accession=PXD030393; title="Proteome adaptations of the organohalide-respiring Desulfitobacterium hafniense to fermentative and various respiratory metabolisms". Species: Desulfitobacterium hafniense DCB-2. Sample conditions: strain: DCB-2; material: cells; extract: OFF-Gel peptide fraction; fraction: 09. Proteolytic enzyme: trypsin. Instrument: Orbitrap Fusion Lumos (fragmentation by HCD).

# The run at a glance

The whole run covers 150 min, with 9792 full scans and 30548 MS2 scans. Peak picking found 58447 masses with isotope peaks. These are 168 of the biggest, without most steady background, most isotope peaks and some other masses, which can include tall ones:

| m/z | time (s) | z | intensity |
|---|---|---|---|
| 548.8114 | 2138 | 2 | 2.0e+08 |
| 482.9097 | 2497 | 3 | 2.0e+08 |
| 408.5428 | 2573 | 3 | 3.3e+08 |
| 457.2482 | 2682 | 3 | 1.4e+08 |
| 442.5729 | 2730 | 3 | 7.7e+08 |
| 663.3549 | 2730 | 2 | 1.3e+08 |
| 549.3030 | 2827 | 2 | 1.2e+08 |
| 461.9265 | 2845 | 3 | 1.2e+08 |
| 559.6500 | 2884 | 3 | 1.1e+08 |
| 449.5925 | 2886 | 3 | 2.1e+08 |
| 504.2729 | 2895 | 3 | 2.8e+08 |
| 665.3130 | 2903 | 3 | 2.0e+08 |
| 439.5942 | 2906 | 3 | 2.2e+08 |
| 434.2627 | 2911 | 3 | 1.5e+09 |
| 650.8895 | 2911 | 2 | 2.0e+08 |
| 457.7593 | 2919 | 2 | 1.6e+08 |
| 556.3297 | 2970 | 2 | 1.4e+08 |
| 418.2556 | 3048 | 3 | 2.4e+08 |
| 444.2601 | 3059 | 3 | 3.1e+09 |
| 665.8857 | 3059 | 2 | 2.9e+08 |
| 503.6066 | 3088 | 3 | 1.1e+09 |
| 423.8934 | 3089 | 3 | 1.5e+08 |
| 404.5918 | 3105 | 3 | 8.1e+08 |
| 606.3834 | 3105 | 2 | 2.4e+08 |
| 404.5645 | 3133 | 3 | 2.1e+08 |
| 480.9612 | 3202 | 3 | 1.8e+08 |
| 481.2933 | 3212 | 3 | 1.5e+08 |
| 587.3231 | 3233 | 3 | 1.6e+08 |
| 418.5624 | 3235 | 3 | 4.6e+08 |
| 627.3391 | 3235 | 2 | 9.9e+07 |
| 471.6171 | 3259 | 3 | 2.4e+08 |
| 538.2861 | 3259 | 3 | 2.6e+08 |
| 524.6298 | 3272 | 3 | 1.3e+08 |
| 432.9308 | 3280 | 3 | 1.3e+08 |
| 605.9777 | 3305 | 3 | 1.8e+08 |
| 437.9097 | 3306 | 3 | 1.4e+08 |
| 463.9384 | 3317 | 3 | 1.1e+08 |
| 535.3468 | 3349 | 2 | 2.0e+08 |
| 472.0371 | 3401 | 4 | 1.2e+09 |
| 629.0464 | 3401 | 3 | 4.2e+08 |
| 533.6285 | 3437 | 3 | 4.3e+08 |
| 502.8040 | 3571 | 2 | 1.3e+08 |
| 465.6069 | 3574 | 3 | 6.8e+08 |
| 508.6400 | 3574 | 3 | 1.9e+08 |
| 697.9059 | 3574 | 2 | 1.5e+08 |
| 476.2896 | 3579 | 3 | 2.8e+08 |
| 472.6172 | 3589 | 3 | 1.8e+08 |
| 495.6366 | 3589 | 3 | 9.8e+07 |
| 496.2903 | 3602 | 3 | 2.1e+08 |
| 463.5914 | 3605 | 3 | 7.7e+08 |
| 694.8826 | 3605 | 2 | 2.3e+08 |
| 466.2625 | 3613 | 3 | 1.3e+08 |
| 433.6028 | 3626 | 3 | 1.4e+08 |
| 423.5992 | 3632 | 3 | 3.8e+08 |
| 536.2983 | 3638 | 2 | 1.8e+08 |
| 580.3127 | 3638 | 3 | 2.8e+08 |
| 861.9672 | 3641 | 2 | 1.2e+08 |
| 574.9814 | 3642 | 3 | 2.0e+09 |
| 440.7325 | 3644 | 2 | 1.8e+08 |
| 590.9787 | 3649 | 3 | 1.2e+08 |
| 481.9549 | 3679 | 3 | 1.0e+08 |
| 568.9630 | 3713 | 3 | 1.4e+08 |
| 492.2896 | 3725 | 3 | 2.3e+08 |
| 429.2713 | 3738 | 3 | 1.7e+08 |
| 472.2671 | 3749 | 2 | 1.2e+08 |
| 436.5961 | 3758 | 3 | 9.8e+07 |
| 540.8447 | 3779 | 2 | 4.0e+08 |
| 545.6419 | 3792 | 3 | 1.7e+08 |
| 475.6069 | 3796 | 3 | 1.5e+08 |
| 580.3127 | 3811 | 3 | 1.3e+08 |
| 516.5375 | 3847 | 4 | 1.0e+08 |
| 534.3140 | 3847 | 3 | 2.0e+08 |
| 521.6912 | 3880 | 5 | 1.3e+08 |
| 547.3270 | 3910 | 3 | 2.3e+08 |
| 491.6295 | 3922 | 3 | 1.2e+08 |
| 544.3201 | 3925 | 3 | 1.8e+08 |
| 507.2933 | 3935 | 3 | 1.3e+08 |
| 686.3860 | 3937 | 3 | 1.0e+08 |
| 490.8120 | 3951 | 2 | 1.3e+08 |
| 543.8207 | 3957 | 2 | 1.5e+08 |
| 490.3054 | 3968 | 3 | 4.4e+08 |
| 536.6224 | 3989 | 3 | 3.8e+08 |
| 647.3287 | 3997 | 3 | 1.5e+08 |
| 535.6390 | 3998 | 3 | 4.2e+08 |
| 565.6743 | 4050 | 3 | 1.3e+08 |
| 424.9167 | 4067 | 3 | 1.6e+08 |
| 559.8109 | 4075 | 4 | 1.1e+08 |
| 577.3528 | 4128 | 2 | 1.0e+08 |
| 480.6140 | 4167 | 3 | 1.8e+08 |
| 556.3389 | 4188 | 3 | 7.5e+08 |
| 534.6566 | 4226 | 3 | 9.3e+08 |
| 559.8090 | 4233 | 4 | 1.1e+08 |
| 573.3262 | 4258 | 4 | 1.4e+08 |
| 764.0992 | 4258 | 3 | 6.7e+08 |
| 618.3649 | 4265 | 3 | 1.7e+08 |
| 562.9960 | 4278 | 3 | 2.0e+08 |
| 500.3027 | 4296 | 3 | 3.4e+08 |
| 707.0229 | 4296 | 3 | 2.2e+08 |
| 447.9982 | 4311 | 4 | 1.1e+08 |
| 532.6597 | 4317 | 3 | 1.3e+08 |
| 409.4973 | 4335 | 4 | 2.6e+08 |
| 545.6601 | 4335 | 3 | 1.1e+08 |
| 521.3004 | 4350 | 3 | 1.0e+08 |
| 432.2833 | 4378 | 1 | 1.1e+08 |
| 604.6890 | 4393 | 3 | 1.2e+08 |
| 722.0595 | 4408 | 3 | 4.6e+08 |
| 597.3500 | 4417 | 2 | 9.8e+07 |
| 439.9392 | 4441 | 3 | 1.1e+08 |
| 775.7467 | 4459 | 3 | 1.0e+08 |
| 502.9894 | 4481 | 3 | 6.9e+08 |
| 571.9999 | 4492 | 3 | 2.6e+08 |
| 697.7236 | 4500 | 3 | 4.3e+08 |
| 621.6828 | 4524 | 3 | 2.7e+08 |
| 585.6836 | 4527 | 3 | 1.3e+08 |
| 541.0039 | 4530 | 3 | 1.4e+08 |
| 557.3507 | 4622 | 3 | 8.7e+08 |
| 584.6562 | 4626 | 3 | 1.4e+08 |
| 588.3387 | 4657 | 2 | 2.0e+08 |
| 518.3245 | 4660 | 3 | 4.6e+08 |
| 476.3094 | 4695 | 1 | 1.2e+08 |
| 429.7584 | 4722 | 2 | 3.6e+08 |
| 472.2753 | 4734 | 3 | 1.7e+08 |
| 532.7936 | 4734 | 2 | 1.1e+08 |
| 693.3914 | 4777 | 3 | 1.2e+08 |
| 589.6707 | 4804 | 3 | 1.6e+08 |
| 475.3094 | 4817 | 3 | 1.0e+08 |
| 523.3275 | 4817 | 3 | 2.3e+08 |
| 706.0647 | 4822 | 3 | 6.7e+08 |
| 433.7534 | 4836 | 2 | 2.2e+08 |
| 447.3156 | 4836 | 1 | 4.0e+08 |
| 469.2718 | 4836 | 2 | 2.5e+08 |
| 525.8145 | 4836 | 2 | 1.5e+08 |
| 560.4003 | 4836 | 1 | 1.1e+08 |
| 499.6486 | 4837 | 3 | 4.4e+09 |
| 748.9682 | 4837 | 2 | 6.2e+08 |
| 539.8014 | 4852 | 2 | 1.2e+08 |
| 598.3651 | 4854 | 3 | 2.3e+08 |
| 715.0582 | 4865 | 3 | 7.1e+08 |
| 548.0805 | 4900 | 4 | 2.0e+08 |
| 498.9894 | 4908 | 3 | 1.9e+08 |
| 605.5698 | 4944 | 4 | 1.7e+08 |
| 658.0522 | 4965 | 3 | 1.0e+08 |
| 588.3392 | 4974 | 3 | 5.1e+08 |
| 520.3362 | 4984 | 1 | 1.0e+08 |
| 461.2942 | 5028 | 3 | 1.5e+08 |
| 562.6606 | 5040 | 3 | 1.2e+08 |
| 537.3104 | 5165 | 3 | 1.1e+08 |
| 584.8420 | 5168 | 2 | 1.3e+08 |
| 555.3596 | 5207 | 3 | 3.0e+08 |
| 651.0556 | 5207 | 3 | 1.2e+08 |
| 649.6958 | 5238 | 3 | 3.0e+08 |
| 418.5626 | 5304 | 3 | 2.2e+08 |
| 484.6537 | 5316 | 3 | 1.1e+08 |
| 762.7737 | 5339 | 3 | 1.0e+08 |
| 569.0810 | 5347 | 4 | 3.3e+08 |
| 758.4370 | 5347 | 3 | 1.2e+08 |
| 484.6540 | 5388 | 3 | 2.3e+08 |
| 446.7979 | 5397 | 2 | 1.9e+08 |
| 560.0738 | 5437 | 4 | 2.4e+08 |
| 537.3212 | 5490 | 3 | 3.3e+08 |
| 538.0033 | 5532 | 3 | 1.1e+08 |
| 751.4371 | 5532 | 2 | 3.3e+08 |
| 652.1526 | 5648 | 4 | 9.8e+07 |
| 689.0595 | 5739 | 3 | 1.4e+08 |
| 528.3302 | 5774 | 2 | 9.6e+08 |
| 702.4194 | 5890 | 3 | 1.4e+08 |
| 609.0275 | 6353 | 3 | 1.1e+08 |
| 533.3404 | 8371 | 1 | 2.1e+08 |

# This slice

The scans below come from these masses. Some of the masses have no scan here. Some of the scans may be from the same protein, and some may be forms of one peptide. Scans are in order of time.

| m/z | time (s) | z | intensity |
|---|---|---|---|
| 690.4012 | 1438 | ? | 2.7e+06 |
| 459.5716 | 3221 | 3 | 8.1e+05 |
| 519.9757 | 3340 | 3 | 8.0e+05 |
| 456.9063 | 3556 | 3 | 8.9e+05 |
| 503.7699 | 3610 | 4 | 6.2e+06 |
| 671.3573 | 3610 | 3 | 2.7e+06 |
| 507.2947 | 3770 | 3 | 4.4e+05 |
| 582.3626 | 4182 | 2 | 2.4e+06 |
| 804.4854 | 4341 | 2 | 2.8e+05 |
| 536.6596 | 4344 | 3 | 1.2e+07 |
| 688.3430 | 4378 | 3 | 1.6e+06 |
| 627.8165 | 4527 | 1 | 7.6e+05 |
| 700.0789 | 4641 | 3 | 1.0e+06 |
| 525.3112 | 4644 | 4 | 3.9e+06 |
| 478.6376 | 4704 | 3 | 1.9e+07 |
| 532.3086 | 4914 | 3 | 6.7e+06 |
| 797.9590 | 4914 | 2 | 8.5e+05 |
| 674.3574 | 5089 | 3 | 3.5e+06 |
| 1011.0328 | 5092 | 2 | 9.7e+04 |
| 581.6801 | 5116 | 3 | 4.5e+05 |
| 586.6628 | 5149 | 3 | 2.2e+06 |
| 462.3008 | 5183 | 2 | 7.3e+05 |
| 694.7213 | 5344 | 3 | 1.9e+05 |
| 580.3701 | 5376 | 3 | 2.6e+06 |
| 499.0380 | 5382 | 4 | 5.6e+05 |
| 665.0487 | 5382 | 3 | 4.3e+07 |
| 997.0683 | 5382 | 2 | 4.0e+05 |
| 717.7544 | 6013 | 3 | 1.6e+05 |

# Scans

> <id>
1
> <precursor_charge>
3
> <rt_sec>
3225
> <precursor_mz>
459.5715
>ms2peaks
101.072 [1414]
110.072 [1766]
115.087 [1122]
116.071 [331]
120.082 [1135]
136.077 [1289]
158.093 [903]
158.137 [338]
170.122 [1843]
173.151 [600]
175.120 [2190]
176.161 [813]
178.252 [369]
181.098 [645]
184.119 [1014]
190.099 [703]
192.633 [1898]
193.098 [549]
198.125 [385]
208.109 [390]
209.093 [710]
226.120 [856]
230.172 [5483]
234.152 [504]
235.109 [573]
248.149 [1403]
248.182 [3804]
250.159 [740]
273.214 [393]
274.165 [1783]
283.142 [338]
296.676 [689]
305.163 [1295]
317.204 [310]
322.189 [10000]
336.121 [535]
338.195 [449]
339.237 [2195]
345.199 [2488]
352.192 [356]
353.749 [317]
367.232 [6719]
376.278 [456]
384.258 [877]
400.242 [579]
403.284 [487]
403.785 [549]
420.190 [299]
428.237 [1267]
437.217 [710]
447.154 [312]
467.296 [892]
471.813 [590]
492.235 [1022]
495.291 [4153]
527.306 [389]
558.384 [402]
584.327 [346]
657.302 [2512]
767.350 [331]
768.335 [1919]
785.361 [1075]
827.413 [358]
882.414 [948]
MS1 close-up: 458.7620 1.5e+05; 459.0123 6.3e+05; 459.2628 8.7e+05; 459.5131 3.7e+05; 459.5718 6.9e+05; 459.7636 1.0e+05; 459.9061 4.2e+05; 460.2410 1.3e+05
Peptide: (+229.16)-HQPQGYDFR (confident, 99%)
Marked peaks:
y2 322.19
b1 367.23
tag ion 230.17
b2 495.29
y5 657.30
a1 339.24
y1 175.12
y6-NH3 768.34
H immonium 110.07
Q immonium 101.07
b2^2 248.15
y2-NH3 305.16
Y immonium 136.08
F immonium 120.08
y6 785.36
b1^2 184.12
y7 882.41
y1-NH3 158.09
a2 467.30
int(QP) 226.12
y3 437.22
b3^2 296.68
int(GYD) 336.12
int(QP-CO) 198.13
b4-NH3^2 352.19
int(PQG) 283.14
y6-H2O 767.35
y3-NH3 420.19

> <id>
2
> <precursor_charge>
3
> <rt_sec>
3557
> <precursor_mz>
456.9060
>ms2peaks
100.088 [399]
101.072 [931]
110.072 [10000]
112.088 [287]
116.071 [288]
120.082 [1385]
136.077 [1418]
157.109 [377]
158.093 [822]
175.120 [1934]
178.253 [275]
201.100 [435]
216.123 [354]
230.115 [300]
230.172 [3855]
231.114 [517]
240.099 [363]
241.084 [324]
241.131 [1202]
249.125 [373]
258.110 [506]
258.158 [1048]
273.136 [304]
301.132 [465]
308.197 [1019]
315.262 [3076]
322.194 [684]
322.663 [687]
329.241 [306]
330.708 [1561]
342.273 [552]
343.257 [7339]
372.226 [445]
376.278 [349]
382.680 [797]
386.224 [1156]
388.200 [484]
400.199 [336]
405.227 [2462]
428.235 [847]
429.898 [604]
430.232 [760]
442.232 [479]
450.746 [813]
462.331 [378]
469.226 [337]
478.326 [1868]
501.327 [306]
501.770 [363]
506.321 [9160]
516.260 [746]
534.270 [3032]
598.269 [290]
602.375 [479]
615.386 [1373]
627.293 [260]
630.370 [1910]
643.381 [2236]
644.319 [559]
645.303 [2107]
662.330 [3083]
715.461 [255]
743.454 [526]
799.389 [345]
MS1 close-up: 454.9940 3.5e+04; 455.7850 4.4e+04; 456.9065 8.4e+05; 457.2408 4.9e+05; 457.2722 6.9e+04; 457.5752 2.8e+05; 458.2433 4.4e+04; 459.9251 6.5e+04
Peptide: (+229.16)-IYHQEFM(+15.99)R (confident, 98%)
Marked peaks:
H immonium 110.07
b2 506.32
b1 343.26
tag ion 230.17
y5-CH4SO 662.33
a1 315.26
y4-CH4SO 534.27
y3-CH4SO 405.23
b3 643.38
y1 175.12
a2 478.33
Y immonium 136.08
F immonium 120.08
a3 615.39
b4^2 386.22
y2-CH4SO 258.16
Q immonium 101.07
y1-NH3 158.09
b5^2 450.75
b3^2 322.19
int(QE) 258.11
b5-NH3^2 442.23
int(YH) 301.13
y1-H2O 157.11
int(QE-H2O) 240.10
y6-CH4SO 799.39
y3 469.23
int(YH-CO) 273.14
int(QE-CO) 230.12
y4 598.27
R-NH3 immonium 112.09

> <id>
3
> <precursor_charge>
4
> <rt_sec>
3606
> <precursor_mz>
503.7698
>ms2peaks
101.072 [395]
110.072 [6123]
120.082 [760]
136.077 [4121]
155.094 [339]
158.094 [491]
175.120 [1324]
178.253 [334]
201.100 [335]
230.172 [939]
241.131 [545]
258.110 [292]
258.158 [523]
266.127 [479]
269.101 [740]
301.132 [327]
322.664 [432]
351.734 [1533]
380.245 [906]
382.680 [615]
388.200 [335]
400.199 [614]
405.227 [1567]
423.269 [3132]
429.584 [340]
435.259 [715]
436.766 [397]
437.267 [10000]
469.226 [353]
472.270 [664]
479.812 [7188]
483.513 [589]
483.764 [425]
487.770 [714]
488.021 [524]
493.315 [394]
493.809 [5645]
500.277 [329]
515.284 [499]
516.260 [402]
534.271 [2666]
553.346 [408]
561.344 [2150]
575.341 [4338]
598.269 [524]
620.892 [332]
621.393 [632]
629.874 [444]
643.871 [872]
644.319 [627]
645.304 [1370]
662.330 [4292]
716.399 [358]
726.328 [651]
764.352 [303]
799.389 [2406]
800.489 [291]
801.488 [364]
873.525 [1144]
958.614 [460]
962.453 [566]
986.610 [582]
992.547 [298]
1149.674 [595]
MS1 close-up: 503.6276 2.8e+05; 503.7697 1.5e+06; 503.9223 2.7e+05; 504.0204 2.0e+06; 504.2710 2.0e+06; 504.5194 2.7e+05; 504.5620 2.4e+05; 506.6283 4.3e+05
Relative to scan 2, this peptide measures about 643.35 Da heavier. Recurring here: that scan's y1, y3 and y4. Shifted by that mass, divided by the ion's charge: scan 2's b1 to 986.61 (b5 here), b2 to 1149.67 (b6 here), b3^2 to 643.87 (b7^2 here).
Peptide: (+229.16)-K(+229.16)DGNIYHQEFM(+15.99)R (confident, 99%)
Marked peaks:
b4^2 437.27
H immonium 110.07
b5^2 493.81
b6^2 575.34
y5-CH4SO 662.33
Y immonium 136.08
y4-CH4SO 534.27
y6-CH4SO 799.39
y3-CH4SO 405.23
b2^2 351.73
y1 175.12
b4 873.53
tag ion 230.17
b3^2 380.25
b7^2 643.87
F immonium 120.08
precursor-CH4SO^4 487.77
b8^3 472.27
y5 726.33
b6 1149.67
b5 986.61
y7-CH4SO 962.45
precursor-CH4SO^4+i 488.02
y4 598.27
y2-CH4SO 258.16
b9^3 515.28
y1-NH3 158.09
int(HQ) 266.13
a5 958.61
Q immonium 101.07
y3 469.23
b7^3 429.58
int(YH) 301.13
int(QE) 258.11

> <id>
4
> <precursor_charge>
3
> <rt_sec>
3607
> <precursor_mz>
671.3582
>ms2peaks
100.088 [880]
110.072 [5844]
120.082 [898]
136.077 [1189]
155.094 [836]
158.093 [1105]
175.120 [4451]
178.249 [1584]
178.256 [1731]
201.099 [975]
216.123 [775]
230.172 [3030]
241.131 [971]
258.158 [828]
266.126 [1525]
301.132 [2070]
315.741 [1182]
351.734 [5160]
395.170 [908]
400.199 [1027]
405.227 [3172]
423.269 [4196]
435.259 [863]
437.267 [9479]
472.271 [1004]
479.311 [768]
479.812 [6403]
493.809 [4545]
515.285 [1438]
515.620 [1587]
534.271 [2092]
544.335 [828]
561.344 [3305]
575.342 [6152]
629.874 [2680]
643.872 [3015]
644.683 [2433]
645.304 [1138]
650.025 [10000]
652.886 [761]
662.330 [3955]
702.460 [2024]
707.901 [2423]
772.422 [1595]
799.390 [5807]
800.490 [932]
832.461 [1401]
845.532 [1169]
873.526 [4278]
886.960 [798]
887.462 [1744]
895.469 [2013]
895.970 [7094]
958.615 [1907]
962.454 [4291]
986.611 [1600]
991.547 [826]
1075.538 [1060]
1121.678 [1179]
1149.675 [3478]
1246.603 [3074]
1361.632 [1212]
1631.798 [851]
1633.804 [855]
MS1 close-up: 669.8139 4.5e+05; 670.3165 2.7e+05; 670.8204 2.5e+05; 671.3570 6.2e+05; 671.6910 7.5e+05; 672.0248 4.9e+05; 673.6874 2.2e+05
Same neutral mass as scan 3, at another charge and at about the same time. Recurring here: scan 3's b4, b4^2, b5, b5^2, b6, b6^2, b7^2 and y1.
Peptide: (+229.16)-K(+229.16)DGNIYHQEFM(+15.99)R (confident, 99%)
Marked peaks:
precursor-CH4SO^3 650.03
b4^2 437.27
b6^2 575.34
H immonium 110.07
y6-CH4SO 799.39
b2^2 351.73
b5^2 493.81
y1 175.12
y7-CH4SO 962.45
b4 873.53
y5-CH4SO 662.33
b6 1149.68
y3-CH4SO 405.23
y10-CH4SO 1246.60
tag ion 230.17
b7^2 643.87
b8^2 707.90
y4-CH4SO 534.27
b2 702.46
a5 958.62
b5 986.61
b9^2 772.42
y11-CH4SO 1361.63
Y immonium 136.08
a6 1121.68
a4 845.53
y1-NH3 158.09
y8-CH4SO 1075.54
int(HQE) 395.17
F immonium 120.08
y2-CH4SO 258.16

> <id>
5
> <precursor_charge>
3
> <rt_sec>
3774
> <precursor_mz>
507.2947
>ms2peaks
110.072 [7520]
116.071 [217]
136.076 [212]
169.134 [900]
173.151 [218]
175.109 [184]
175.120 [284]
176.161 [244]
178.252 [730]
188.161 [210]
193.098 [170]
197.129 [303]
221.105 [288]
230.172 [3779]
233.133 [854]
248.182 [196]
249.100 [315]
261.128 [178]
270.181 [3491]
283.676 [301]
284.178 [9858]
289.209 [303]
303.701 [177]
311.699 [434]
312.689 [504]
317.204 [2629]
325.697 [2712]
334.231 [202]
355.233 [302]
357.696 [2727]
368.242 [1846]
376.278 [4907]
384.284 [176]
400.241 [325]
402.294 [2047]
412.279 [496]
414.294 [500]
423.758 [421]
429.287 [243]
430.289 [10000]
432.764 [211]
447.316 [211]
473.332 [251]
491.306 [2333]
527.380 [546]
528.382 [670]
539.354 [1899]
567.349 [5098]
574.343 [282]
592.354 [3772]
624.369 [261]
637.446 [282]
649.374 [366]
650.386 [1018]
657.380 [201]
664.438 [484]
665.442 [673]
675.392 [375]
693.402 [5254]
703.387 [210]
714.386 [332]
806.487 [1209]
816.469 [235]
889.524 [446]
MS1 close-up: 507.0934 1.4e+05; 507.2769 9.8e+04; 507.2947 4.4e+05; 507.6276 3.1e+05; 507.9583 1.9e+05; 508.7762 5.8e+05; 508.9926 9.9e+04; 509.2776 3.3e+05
Peptide: (+229.16)-SLHM(+15.99)ITTDK(+229.16) (confident, 99%)
Marked peaks:
b2 430.29
b3^2 284.18
H immonium 110.07
y4 693.40
b3 567.35
y1 376.28
tag ion 230.17
y3 592.35
b4^2 357.70
b1 317.20
y2 491.31
a2 402.29
a3 539.35
y5 806.49
b4-CH4SO 650.39
int(M(+15.99)I-CO) 233.13
b2-H2O 412.28
y6-CH4SO 889.52
y4-H2O 675.39
b4 714.39
a1 289.21
y3-H2O 574.34
int(M(+15.99)I) 261.13

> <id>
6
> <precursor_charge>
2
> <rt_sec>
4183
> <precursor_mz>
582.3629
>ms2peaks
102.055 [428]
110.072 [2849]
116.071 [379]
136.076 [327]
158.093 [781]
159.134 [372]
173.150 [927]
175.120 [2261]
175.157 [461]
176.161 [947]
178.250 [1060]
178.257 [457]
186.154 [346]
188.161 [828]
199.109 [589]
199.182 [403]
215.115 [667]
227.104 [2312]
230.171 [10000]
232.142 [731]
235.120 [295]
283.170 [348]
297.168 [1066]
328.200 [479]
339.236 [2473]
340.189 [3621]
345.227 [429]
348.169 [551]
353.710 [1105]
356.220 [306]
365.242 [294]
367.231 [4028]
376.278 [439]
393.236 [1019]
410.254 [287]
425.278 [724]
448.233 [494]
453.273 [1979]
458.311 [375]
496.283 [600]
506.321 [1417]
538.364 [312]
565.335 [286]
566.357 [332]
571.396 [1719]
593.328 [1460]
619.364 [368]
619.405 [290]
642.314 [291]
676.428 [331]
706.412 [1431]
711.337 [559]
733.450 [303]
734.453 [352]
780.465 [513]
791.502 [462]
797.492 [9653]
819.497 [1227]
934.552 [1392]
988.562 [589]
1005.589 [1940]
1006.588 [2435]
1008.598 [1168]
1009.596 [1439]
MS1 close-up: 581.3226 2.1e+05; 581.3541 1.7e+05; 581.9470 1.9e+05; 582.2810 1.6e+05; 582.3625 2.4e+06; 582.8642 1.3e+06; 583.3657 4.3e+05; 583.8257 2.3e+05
Peptide: (+229.16)-HPELLIGR (confident, 99%)
Marked peaks:
tag ion 230.17
y7 797.49
b1 367.23
int(PEL) 340.19
H immonium 110.07
a1 339.24
int(PE) 227.10
y1 175.12
int(PELL) 453.27
y5 571.40
b3 593.33
b4 706.41
b5 819.50
b4^2 353.71
y1-NH3 158.09
y2 232.14
y2-NH3 215.12
int(PE-CO) 199.11
y7-NH3 780.47
y3-NH3 328.20
a5 791.50
y3 345.23
E immonium 102.06
y4 458.31
int(PELLI) 566.36
int(ELL) 356.22
b5^2 410.25
a3 565.34

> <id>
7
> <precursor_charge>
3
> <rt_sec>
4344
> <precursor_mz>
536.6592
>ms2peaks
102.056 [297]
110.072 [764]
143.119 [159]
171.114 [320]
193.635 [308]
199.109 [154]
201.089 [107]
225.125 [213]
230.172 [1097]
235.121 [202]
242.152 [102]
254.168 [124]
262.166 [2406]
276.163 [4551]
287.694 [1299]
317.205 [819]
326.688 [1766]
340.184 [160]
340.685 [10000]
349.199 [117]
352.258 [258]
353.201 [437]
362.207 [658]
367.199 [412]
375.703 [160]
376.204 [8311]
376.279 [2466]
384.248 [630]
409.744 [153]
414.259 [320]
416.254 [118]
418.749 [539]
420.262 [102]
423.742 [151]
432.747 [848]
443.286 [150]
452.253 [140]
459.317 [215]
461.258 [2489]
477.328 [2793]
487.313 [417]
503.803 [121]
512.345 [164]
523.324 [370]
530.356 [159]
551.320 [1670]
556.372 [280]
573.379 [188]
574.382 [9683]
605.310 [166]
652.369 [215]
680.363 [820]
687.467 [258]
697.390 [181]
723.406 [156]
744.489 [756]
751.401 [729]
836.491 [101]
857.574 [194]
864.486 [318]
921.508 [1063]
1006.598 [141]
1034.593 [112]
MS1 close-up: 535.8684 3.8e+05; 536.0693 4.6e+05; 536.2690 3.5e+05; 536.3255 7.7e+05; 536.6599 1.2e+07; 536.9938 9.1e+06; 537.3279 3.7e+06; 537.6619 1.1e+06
Peptide: (+229.16)-SPHEALGIPTK(+229.16) (confident, 99%)
Marked peaks:
b4^2 340.69
y3 574.38
b5^2 376.20
b3^2 276.16
y2 477.33
b7^2 461.26
y1 376.28
b3 551.32
y3^2 287.69
tag ion 230.17
b7 921.51
b6^2 432.75
b4 680.36
b1 317.21
H immonium 110.07
y5 744.49
b5 751.40
b5-H2O^2 367.20
a3 523.32
int(LG) 171.11
b2 414.26
b6 864.49
E immonium 102.06
y3-H2O 556.37
y4 687.47
y2-H2O 459.32
a4 652.37
int(PH) 235.12
y6 857.57
int(PHEALG) 605.31
int(LG-CO) 143.12
a5 723.41
int(PT) 199.11
b6-H2O^2 423.74
a8 1006.60
b7-H2O^2 452.25
b8 1034.59
int(EA) 201.09
int(ALG) 242.15
a6 836.49

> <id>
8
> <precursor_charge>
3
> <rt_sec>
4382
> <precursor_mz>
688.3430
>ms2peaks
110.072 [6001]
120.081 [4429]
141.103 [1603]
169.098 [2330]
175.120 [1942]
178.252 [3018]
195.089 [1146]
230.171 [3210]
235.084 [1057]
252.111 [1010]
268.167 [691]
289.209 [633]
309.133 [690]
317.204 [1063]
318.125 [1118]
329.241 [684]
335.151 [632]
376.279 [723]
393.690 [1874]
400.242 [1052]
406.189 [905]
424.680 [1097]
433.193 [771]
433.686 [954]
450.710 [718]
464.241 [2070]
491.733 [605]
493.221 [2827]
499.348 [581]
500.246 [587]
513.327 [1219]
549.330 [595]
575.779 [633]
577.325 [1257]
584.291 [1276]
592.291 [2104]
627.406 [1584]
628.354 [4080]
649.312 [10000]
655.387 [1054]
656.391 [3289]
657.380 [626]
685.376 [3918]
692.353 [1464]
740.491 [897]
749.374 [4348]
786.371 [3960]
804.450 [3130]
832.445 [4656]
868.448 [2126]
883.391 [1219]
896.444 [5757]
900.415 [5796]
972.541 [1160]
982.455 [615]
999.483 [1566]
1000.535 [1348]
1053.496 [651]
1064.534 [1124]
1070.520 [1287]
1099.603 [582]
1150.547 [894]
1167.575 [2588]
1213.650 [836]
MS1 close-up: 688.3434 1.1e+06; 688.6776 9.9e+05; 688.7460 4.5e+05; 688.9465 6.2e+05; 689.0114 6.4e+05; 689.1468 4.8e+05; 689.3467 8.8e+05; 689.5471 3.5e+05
Peptide: (+229.16)-SM(+15.99)LN(+0.98)GFPAVNHGVSAC(+57.02)R (confident, 99%)
Marked peaks:
y6 649.31
H immonium 110.07
y8 900.42
b6 896.44
b6-CH4SO 832.45
F immonium 120.08
b5 749.37
b4-CH4SO 628.35
y7 786.37
b5-CH4SO 685.38
tag ion 230.17
y4 493.22
y11 1167.58
int(PA) 169.10
a6 868.45
y5 592.29
b2 464.24
y1 175.12
y7^2 393.69
int(PA-CO) 141.10
y9 999.48
b4 692.35
b8-CH4SO 1000.54
y10 1070.52
y11^2 584.29
b3 577.33
b3-CH4SO 513.33
y8-NH3 883.39
int(HG) 195.09
b8 1064.53
y2-NH3 318.13
b1 317.20
b2-CH4SO 400.24
int(NH) 252.11
y3 406.19
y11-NH3 1150.55
b10-CH4SO 1213.65
y8^2 450.71
int(PAV) 268.17
int(NHG) 309.13
y10-NH3 1053.50
a1 289.21
y11-NH3^2 575.78
y2 335.15
y9-NH3 982.46
y9-NH3^2 491.73
a3 549.33
y9^2 500.25
b9-CH4SO 1099.60

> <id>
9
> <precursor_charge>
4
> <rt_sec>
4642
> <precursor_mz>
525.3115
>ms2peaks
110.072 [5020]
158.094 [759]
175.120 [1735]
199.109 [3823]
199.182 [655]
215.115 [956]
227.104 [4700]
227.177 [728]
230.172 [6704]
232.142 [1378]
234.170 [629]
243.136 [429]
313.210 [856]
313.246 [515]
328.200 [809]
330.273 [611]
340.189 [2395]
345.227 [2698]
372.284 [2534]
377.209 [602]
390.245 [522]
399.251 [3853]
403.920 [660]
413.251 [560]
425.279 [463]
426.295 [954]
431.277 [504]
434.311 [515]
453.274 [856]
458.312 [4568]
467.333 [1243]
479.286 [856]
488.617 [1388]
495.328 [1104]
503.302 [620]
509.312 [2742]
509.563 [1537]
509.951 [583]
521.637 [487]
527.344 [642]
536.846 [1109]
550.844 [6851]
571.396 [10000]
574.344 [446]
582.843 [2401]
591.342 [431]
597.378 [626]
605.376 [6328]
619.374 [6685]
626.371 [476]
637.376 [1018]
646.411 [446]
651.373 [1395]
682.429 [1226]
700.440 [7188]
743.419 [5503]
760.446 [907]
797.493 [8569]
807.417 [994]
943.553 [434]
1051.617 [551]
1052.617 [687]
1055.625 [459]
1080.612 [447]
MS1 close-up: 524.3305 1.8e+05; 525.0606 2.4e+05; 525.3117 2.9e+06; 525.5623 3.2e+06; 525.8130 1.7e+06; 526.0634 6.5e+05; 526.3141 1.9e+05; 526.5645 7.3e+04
Against scan 6, the neutral mass is about 934.51 Da heavier. The peaks in common include that scan's y1, y2, y3, y4, y5 and y7.
Peptide: (+229.16)-M(+15.99)ITTDK(+229.16)HPELLIGR (confident, 99%)
Marked peaks:
y5 571.40
y7 797.49
y6 700.44
tag ion 230.17
b5-CH4SO 743.42
H immonium 110.07
int(PE) 227.10
y4 458.31
y7^2 399.25
int(PE-CO) 199.11
precursor-CH4SO^4 509.31
y3 345.23
b6^2 582.84
int(PEL) 340.19
y1 175.12
precursor-CH4SO^4+i 509.56
b7^2 651.37
y2 232.14
int(K(+229.16)H-CO) 467.33
y6-H2O 682.43
int(K(+229.16)H) 495.33
b5 807.42
y2-NH3 215.12
b2-CH4SO 426.30
int(PELL) 453.27
y3-NH3 328.20
y1-NH3 158.09
int(LL) 227.18
int(LL-CO) 199.18
b3-CH4SO 527.34
y11^3 503.30
b1 377.21
b9^3 509.95
y7-H2O^2 390.25
y9^3 431.28
y9^2 646.41
int(TDK(+229.16)) 574.34
b3 591.34
int(EL) 243.14

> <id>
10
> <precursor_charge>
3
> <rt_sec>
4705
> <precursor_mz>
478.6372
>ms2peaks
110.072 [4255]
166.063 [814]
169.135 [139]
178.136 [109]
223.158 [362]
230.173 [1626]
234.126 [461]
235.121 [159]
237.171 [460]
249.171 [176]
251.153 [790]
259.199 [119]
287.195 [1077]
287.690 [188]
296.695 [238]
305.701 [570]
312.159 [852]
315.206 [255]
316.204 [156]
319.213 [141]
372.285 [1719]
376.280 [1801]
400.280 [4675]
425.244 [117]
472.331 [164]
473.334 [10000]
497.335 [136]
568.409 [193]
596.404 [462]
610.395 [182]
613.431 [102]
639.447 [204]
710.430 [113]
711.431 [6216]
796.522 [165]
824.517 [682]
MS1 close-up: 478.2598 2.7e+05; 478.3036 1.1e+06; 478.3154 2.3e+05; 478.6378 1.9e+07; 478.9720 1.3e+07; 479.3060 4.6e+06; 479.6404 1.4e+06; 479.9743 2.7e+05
Peptide: (+229.16)-GIPVDIHPK(+229.16) (confident, 99%)
Marked peaks:
y2 473.33
b5 711.43
b2 400.28
H immonium 110.07
y1 376.28
a2 372.29
tag ion 230.17
b1 287.20
int(PVD) 312.16
int(IH) 251.15
b6 824.52
y3^2 305.70
b4 596.40
y2^2 237.17
int(IH-CO) 223.16
a4 568.41
y3 610.40
a6 796.52
int(HP) 235.12
b3 497.34
a1 259.20
int(IPVD) 425.24

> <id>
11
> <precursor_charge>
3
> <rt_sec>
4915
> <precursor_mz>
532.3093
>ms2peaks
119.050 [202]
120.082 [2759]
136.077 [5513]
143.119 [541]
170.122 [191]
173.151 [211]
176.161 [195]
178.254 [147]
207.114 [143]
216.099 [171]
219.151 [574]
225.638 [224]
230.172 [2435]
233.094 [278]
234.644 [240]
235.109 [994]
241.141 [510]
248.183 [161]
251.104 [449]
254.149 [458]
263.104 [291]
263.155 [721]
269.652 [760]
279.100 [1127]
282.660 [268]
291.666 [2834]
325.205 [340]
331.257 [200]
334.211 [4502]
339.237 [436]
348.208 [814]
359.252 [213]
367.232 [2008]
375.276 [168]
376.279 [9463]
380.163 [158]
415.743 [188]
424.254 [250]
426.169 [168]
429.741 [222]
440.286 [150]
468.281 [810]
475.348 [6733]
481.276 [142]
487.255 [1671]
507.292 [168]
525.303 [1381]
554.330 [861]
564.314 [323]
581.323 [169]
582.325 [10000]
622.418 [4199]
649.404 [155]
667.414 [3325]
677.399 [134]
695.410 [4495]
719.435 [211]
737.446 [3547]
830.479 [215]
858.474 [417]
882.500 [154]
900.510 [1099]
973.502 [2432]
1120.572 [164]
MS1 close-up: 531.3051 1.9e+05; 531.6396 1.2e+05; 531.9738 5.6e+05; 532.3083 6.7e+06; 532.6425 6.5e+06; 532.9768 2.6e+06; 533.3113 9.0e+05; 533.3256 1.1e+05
Peptide: (+229.16)-HTGGIYDFVK(+229.16) (confident, 99%)
Marked peaks:
b4 582.33
y1 376.28
y2 475.35
Y immonium 136.08
b5 695.41
y3 622.42
y4 737.45
a5 667.41
b4^2 291.67
F immonium 120.08
tag ion 230.17
b7 973.50
b1 367.23
b7^2 487.26
b3 525.30
int(YD) 279.10
y5 900.51
int(DF-CO) 235.11
a4 554.33
b5^2 348.21
b2 468.28
b3^2 263.16
b3-H2O^2 254.15
int(YD-CO) 251.10
a1 339.24
b6 858.47
int(DF) 263.10
b4-H2O^2 282.66
b2^2 234.64
b2-H2O^2 225.64
b6^2 429.74
a6 830.48
y1-NH3 359.25
y4-H2O 719.44
int(TGG) 216.10
int(YDF) 426.17
b8 1120.57
y5-H2O 882.50
a2 440.29
b5-H2O 677.40

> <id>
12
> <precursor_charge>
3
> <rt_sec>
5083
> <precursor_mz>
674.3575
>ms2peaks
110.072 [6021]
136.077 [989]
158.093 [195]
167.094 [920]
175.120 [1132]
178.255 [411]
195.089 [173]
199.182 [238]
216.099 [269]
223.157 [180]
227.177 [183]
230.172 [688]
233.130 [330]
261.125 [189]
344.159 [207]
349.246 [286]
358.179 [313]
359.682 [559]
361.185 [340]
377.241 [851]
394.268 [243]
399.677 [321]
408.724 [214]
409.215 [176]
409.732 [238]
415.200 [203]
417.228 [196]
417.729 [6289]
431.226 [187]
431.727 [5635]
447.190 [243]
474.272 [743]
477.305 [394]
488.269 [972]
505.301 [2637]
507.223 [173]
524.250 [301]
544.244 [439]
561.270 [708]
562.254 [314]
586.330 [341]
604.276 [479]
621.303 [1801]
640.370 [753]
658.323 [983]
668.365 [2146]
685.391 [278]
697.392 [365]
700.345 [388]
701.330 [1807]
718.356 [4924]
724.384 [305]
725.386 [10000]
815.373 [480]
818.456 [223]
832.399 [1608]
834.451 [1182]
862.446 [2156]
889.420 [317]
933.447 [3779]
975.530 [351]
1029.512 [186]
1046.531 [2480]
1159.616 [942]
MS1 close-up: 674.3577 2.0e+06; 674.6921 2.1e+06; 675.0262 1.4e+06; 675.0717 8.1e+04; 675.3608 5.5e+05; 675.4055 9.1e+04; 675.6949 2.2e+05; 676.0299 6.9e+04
Peptide: (+229.16)-FQYGHLITNPPYGER (confident, 99%)
Marked peaks:
b4 725.39
H immonium 110.07
b5^2 431.73
y6 718.36
y8 933.45
b2 505.30
y9 1046.53
b5 862.45
b3 668.37
y6-NH3 701.33
y5 621.30
y7 832.40
a5 834.45
y1 175.12
Y immonium 136.08
b6^2 488.27
y10 1159.62
int(GH-CO) 167.09
b1 377.24
a3 640.37
tag ion 230.17
y6^2 359.68
y7-NH3 815.37
y5-NH3 604.28
int(PPYGE) 544.24
a2 477.31
y6-H2O 700.35
a4 697.39
b6 975.53
b8-H2O^2 586.33
y3 361.19
int(PY-CO) 233.13
int(PPY) 358.18
y4 524.25
a1 349.25
int(TN) 216.10
int(PYGE) 447.19
int(LI-CO) 199.18
y3-NH3 344.16
int(PPYG) 415.20
y1-NH3 158.09
int(PY) 261.13
y9-NH3 1029.51
int(LI) 227.18
y4-NH3 507.22
int(GH) 195.09

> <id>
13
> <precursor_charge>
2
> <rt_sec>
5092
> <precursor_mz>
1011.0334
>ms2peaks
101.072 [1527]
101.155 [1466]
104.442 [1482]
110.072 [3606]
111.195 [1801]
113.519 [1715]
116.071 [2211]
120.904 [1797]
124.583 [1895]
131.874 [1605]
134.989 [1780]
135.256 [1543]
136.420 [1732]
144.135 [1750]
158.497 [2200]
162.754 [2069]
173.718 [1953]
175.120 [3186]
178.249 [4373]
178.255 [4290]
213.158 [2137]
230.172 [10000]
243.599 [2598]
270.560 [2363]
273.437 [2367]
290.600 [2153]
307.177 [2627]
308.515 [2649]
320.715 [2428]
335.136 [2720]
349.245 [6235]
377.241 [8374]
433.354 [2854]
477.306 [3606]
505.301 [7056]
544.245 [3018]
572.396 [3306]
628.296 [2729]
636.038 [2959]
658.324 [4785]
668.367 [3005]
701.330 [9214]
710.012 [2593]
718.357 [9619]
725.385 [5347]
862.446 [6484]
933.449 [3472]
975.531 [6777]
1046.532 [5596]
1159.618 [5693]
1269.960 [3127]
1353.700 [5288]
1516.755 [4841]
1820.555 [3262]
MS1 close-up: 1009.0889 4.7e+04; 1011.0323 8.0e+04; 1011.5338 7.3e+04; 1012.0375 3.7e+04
Same neutral mass as scan 12, at another charge and at about the same time. The peaks in common include scan 12's b4, b5, b6, y1, y6, y8, y9 and y10.
Peptide: (+229.16)-FQYGHLITNPPYGER (confident, 99%)
Marked peaks:
tag ion 230.17
y6 718.36
y6-NH3 701.33
b1 377.24
b2 505.30
b6 975.53
b5 862.45
a1 349.25
y10 1159.62
y9 1046.53
b4 725.39
y12 1353.70
y13 1516.76
H immonium 110.07
a2 477.31
y8 933.45
y1 175.12
int(PPYGE) 544.25
b3 668.37
Q immonium 101.07

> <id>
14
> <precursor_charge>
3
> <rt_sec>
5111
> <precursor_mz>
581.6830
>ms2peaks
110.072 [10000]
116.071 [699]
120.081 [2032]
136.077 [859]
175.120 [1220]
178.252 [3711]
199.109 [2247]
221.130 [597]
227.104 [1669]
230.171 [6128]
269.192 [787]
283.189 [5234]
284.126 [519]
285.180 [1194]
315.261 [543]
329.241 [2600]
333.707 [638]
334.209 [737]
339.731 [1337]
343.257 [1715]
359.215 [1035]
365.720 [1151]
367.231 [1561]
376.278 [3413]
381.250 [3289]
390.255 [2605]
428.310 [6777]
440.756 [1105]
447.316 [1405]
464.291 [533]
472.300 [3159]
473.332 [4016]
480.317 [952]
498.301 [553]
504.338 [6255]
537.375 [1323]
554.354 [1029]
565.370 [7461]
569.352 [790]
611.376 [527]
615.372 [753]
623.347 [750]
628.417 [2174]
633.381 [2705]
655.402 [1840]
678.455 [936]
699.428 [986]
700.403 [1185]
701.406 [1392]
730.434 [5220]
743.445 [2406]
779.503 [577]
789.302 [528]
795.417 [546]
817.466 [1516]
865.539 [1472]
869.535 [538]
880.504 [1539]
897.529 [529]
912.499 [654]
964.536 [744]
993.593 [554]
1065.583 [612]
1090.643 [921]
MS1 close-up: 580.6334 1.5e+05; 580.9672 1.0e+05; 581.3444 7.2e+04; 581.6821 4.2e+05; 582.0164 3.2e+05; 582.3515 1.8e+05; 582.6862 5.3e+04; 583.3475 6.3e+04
Peptide: (+229.16)-VVHLTFSPEGAK(+229.16) (confident, 99%)
Marked peaks:
H immonium 110.07
b3 565.37
b2 428.31
y3 504.34
tag ion 230.17
b3^2 283.19
y5 730.43
y1 376.28
b5-H2O^2 381.25
y4 633.38
b5^2 390.26
b1 329.24
int(PE-CO) 199.11
F immonium 120.08
int(PE) 227.10
y6 817.47
y2 447.32
b4^2 339.73
a3 537.38
y5^2 365.72
b4 678.46
y4-H2O 615.37
y7 964.54
y8 1065.58
b5 779.50
b7-H2O^2 498.30
int(PEG) 284.13

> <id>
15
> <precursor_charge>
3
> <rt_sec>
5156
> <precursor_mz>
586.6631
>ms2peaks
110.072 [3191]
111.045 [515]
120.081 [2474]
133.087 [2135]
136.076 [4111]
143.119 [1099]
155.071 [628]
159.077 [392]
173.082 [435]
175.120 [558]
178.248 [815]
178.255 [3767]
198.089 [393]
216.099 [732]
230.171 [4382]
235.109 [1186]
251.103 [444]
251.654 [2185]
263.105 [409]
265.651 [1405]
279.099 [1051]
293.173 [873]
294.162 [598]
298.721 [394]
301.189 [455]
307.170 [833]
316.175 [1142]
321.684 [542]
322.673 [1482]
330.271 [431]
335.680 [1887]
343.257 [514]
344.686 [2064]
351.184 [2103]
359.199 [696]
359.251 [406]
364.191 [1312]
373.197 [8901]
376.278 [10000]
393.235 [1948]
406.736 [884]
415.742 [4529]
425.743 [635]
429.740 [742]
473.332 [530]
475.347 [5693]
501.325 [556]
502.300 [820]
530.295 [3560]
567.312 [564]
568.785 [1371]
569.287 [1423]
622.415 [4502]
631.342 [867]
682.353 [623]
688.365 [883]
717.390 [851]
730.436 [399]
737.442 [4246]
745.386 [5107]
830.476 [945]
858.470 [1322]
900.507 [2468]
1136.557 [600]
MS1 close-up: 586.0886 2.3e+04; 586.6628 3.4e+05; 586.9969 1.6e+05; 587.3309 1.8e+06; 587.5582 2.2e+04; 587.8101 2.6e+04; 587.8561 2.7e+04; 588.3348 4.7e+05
Relative to scan 11, this peptide measures about 163.06 Da heavier. Shared peaks include scan 11's y1, y2, y3, y4 and y5. Shifted by that mass, divided by the ion's charge: scan 11's b1 to 530.30 (b2 here), b2 to 631.34 (b3 here), b2^2 to 316.18 (b3^2 here), b3 to 688.37 (b4 here), b3^2 to 344.69 (b4^2 here).
Peptide: (+229.16)-YHTGGIYDFVK(+229.16) (confident, 99%)
Marked peaks:
y1 376.28
b5^2 373.20
y2 475.35
b5 745.39
y3 622.42
tag ion 230.17
y4 737.44
Y immonium 136.08
b2 530.30
H immonium 110.07
F immonium 120.08
y5 900.51
b4^2 344.69
b1 393.24
b4-H2O^2 335.68
b8^2+i 569.29
b2^2 265.65
b8^2 568.79
b6 858.47
b5-H2O^2 364.19
int(DF-CO) 235.11
b3^2 316.18
int(YD) 279.10
a6 830.48
b4 688.37
b3 631.34
a5 717.39
b3-H2O^2 307.17
a2 502.30
b6^2 429.74
int(TGG) 216.10
b8 1136.56
int(YD-CO) 251.10
int(DF) 263.11
y1-NH3 359.25
int(TGG-H2O) 198.09
int(TG) 159.08

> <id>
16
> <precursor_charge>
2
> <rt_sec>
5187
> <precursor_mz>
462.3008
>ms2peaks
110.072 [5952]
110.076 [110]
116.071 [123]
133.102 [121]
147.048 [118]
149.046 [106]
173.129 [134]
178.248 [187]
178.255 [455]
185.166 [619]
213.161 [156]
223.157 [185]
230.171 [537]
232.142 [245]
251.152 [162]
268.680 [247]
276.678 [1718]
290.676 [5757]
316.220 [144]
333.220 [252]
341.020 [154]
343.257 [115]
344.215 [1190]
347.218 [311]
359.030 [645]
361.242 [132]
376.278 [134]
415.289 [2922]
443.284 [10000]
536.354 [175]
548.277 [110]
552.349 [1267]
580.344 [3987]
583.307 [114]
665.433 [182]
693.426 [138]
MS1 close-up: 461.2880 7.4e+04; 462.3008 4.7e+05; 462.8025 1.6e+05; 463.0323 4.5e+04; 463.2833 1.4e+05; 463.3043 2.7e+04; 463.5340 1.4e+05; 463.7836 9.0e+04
Peptide: (+229.16)-GGVHLVL (tentative, 50%)
Marked peaks:
b3 443.28
H immonium 110.07
b4^2 290.68
b4 580.34
a3 415.29
a4 552.35
b2 344.22
tag ion 230.17
b5^2 347.22
int(HL-CO) 223.16
a5 665.43
int(HL) 251.15
y2-H2O 213.16
a2 316.22
b5 693.43

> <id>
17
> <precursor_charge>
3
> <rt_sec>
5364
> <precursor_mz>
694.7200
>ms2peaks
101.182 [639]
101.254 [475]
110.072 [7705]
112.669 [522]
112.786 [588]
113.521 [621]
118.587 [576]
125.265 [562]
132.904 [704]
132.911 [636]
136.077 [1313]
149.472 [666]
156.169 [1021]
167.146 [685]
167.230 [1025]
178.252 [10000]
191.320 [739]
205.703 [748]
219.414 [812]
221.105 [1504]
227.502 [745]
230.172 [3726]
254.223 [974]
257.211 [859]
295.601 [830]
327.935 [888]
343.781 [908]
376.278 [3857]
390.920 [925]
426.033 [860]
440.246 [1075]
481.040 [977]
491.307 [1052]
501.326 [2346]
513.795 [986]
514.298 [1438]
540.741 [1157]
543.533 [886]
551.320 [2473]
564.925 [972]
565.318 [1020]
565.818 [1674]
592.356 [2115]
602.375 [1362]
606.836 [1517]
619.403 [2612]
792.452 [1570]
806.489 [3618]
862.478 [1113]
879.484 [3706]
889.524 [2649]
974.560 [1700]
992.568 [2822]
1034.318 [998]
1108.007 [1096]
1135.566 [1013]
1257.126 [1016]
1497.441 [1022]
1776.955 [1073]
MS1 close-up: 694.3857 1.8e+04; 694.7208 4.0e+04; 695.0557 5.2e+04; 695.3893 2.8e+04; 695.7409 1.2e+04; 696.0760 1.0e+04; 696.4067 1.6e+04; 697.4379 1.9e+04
Compared with scan 5, this peptide measures about 562.28 Da heavier. Shared peaks include that scan's y1, y2, y3 and y5. Shifted by that mass, divided by the ion's charge: that scan's b1 to 879.48 (b6 here), b2 to 992.57 (b7 here), b3^2 to 565.32 (b8^2 here).
Peptide: (+229.16)-SLATW(+3.99)SLHM(+15.99)ITTDK(+229.16) (fairly confident, 90%)
Marked peaks:
H immonium 110.07
y1 376.28
tag ion 230.17
b6 879.48
y5 806.49
b7 992.57
y6-CH4SO 889.52
b3 501.33
y3 592.36
b7-H2O 974.56
b5 792.45
b4 602.38
y2 491.31
b8^2 565.32

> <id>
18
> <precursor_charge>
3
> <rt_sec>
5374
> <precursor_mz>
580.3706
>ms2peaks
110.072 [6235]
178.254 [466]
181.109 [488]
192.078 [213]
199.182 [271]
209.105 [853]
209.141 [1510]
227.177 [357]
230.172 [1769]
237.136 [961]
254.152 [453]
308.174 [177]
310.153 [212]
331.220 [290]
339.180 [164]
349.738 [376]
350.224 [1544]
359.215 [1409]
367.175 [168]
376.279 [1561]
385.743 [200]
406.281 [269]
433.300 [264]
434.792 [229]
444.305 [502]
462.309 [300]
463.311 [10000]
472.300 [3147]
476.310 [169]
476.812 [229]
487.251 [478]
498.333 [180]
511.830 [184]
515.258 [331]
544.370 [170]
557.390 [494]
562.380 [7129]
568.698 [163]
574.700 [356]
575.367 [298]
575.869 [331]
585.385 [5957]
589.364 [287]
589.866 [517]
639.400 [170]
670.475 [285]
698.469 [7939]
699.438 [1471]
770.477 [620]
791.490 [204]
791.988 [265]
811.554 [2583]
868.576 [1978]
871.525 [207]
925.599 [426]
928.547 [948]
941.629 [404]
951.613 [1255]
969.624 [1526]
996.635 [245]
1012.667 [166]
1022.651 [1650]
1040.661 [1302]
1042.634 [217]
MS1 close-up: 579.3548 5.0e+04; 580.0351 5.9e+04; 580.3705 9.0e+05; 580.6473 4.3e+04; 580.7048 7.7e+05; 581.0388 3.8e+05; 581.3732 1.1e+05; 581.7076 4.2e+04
Peptide: (+229.16)-EIILIGTAHVSK(+229.16) (confident, 99%)
Marked peaks:
y2 463.31
b4 698.47
y3 562.38
H immonium 110.07
b3 585.39
b2 472.30
b5 811.55
b6 868.58
tag ion 230.17
b8-H2O 1022.65
y1 376.28
y4^2 350.22
b7 969.62
int(HV-CO) 209.14
y4 699.44
b1 359.22
b8 1040.66
b7-H2O 951.61
int(HV) 237.14
y7 928.55
int(AH) 209.11
y5 770.48
a2 444.31
a3 557.39
int(AH-CO) 181.11
a7 941.63
int(II) 227.18
a1 331.22
b9^2 589.36
a4 670.48
int(II-CO) 199.18
int(TAH) 310.15
y6 871.53
y5^2 385.74
int(AHV) 308.17
y3-H2O 544.37
int(GTAH) 367.18
a8 1012.67

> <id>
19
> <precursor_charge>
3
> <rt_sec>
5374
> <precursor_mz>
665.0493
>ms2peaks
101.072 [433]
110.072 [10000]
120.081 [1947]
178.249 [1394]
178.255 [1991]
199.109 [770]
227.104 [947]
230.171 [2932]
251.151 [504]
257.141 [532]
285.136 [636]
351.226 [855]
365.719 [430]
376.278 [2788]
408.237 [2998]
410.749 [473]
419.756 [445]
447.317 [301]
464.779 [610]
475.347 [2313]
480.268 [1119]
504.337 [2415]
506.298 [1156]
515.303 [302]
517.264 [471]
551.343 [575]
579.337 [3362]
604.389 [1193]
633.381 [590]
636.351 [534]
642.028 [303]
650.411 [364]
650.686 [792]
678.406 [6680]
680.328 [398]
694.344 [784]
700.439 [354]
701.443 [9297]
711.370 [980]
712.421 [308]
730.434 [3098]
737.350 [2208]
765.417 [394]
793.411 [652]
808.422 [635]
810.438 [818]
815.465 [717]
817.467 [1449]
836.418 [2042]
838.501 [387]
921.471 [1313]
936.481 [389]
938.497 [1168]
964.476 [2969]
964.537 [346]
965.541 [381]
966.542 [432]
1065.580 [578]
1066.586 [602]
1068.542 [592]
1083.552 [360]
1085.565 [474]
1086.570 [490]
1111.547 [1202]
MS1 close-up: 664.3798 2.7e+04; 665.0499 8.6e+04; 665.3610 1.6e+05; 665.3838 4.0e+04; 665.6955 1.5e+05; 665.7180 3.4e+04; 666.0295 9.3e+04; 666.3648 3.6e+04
Against scan 14, the neutral mass is about 250.10 Da heavier. Shared peaks include that scan's y2, y3, y4, y5, y5^2, y6, y7 and y8. Shifted by that mass, divided by the ion's charge: scan 14's b1 to 579.34 (b3 here), b2 to 678.41 (b4 here), b3 to 815.47 (b5 here), b3^2 to 408.24 (b5^2 here), b4^2 to 464.78 (b6^2 here).
Peptide: (+229.16)-SYVVHLTFSPEGAK(+229.16) (confident, 99%)
Marked peaks:
H immonium 110.07
b4 678.41
b3 579.34
y5 730.43
b5^2 408.24
tag ion 230.17
y1 376.28
y3 504.34
F immonium 120.08
y6 817.47
b7-H2O^2 506.30
b2 480.27
int(PE) 227.10
int(PE-CO) 199.11
b5 815.47
b6^2 464.78
y8+i 1066.59
y4 633.38
y8 1065.58
a3 551.34
int(HL) 251.15
y7+2i 966.54
y5^2 365.72
y7+i 965.54
a4 650.41
y7 964.54
y5-H2O 712.42
b7^2 515.30
y2 447.32

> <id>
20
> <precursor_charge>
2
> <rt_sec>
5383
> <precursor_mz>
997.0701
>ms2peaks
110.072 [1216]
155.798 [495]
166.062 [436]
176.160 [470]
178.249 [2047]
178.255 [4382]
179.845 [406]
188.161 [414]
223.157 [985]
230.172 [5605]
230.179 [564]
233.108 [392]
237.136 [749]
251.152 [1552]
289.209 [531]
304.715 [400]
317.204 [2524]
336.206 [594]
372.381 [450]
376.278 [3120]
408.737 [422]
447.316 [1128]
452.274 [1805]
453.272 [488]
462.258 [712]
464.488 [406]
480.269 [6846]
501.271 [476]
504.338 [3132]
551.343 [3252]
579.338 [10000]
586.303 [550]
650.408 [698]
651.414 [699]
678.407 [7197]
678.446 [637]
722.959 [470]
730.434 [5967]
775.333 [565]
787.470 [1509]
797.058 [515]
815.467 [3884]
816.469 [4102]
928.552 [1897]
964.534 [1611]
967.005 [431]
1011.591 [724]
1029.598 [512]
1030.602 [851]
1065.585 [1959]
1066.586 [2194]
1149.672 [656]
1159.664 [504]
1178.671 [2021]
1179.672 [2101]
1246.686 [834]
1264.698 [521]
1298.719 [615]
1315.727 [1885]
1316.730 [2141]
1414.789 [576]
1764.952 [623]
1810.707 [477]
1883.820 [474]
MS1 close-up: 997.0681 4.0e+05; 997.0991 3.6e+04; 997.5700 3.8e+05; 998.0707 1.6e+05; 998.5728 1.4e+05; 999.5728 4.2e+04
The same neutral mass as scan 19, at another charge and at about the same time. The peaks in common include that scan's b4, b5, y1, y2, y3, y5, y7 and y8.
Peptide: (+229.16)-SYVVHLTFSPEGAK(+229.16) (confident, 99%)
Marked peaks:
b3 579.34
b4 678.41
b2 480.27
y5 730.43
tag ion 230.17
b5+i 816.47
b5 815.47
a3 551.34
y3 504.34
y1 376.28
b1 317.20
y8+i 1066.59
y10+i 1316.73
y9+i 1179.67
y9 1178.67
y8 1065.59
b6 928.55
y10 1315.73
a2 452.27
y7 964.53
int(HL) 251.15
a5 787.47
H immonium 110.07
y2 447.32
int(HL-CO) 223.16
int(VH) 237.14
b7-H2O 1011.59
b2-H2O 462.26
a4 650.41
int(VVH) 336.21
y11 1414.79
a1 289.21
b7 1029.60

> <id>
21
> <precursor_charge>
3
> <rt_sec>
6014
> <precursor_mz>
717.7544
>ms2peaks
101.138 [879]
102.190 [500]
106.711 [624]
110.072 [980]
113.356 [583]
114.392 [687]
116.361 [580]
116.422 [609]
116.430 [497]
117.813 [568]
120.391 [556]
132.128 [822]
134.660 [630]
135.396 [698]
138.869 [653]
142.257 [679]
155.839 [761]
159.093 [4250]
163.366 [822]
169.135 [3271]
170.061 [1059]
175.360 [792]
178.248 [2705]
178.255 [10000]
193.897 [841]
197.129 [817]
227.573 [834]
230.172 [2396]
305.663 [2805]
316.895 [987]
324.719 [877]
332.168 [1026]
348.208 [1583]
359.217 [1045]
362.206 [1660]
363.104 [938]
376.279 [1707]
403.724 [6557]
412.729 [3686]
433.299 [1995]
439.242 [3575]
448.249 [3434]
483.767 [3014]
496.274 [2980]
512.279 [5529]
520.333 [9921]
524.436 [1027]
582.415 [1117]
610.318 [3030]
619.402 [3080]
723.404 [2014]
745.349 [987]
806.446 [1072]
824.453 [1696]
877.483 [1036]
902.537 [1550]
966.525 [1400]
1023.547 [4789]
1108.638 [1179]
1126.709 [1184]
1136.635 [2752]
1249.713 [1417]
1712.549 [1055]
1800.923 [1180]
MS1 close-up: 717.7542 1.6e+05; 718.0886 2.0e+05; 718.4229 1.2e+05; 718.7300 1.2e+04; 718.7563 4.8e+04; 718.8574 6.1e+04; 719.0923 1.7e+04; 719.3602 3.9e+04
Peptide: (+229.16)-EHNLTAAGLLWPVSGK(+229.16) (confident, 99%)
Marked peaks:
y3 520.33
b5-H2O^2 403.72
b8^2 512.28
b8 1023.55
W immonium 159.09
b5^2 412.73
b6-H2O^2 439.24
b6^2 448.25
int(PV-CO) 169.14
y4 619.40
b3 610.32
b7^2 483.77
b2 496.27
b3^2 305.66
b9 1136.64
tag ion 230.17
b4 723.40
y2 433.30
y1 376.28
b5 824.45
b4^2 362.21
y6 902.54
b10 1249.71
b7 966.53
a9 1108.64
b5-H2O 806.45
b1 359.22
b6-H2O 877.48
H immonium 110.07
int(PV) 197.13

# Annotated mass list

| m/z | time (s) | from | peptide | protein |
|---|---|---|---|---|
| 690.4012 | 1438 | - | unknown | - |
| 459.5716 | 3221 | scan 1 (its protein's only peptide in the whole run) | (+229.16)-HQPQGYDFR | Uncharacterized protein (B8FYE1) (rests on one peptide) |
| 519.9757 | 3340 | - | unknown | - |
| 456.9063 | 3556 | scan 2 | (+229.16)-IYHQEFM(+15.99)R | gyrB |
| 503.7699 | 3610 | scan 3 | (+229.16)-K(+229.16)DGNIYHQEFM(+15.99)R | gyrB |
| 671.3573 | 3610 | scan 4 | (+229.16)-K(+229.16)DGNIYHQEFM(+15.99)R | gyrB |
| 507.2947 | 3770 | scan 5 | (+229.16)-SLHM(+15.99)ITTDK(+229.16) | Putative RNA methylase (B8G1K8) |
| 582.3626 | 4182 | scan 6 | (+229.16)-HPELLIGR | Putative RNA methylase (B8G1K8) |
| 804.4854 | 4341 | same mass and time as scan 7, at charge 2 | (+229.16)-SPHEALGIPTK(+229.16) | glmE |
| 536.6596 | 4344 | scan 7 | (+229.16)-SPHEALGIPTK(+229.16) | glmE |
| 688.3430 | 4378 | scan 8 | (+229.16)-SM(+15.99)LN(+0.98)GFPAVNHGVSAC(+57.02)R | glmE |
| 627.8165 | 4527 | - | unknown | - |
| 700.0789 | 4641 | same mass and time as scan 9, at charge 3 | (+229.16)-M(+15.99)ITTDK(+229.16)HPELLIGR | Putative RNA methylase (B8G1K8) |
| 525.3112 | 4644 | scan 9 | (+229.16)-M(+15.99)ITTDK(+229.16)HPELLIGR | Putative RNA methylase (B8G1K8) |
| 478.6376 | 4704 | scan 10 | (+229.16)-GIPVDIHPK(+229.16) | gyrB |
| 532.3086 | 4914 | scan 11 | (+229.16)-HTGGIYDFVK(+229.16) | gyrB |
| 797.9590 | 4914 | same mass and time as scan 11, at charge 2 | (+229.16)-HTGGIYDFVK(+229.16) | gyrB |
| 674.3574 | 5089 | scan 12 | (+229.16)-FQYGHLITNPPYGER | Putative RNA methylase (B8G1K8) |
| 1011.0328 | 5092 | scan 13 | (+229.16)-FQYGHLITNPPYGER | Putative RNA methylase (B8G1K8) |
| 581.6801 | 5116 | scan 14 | (+229.16)-VVHLTFSPEGAK(+229.16) | secD |
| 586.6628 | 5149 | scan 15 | (+229.16)-YHTGGIYDFVK(+229.16) | gyrB |
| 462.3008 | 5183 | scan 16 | (+229.16)-GGVHLVL (only a guess) | secD, if the peptide is right |
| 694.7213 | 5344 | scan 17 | (+229.16)-SLATW(+3.99)SLHM(+15.99)ITTDK(+229.16) | Putative RNA methylase (B8G1K8) |
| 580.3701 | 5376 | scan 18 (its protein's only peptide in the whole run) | (+229.16)-EIILIGTAHVSK(+229.16) | TraB family protein (B8FW80) (rests on one peptide) |
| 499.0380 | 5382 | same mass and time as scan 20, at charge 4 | (+229.16)-SYVVHLTFSPEGAK(+229.16) | secD |
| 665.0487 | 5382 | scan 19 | (+229.16)-SYVVHLTFSPEGAK(+229.16) | secD |
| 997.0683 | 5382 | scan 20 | (+229.16)-SYVVHLTFSPEGAK(+229.16) | secD |
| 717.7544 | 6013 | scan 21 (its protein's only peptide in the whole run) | (+229.16)-EHNLTAAGLLWPVSGK(+229.16) | Type I phosphodiesterase/nucleotide pyrophosphatase (B8FXL7) (rests on one peptide) |

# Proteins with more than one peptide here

- Scans 2, 3, 4, 10, 11 and 15: 5 peptides of DNA gyrase subunit B (gyrB, B8FXX0). These scans cover residues 87-95, 146-157 and 228-238 of its 644 residues.
- Scans 5, 6, 9, 12, 13 and 17: 5 peptides of Putative RNA methylase (Dhaf_3242, B8G1K8). These scans cover residues 295-309 and 329-350 of its 382 residues.
- Scans 7 and 8: 2 peptides of Glutamate mutase epsilon subunit (glmE, Q24SG9). These scans cover residues 120-136 and 327-337 of its 484 residues.
- Scans 14, 19 and 20: 2 peptides of Multifunctional fusion protein (secD, B8FQU8). These scans cover residues 144-157 of its 735 residues. Scan 16 may belong here too.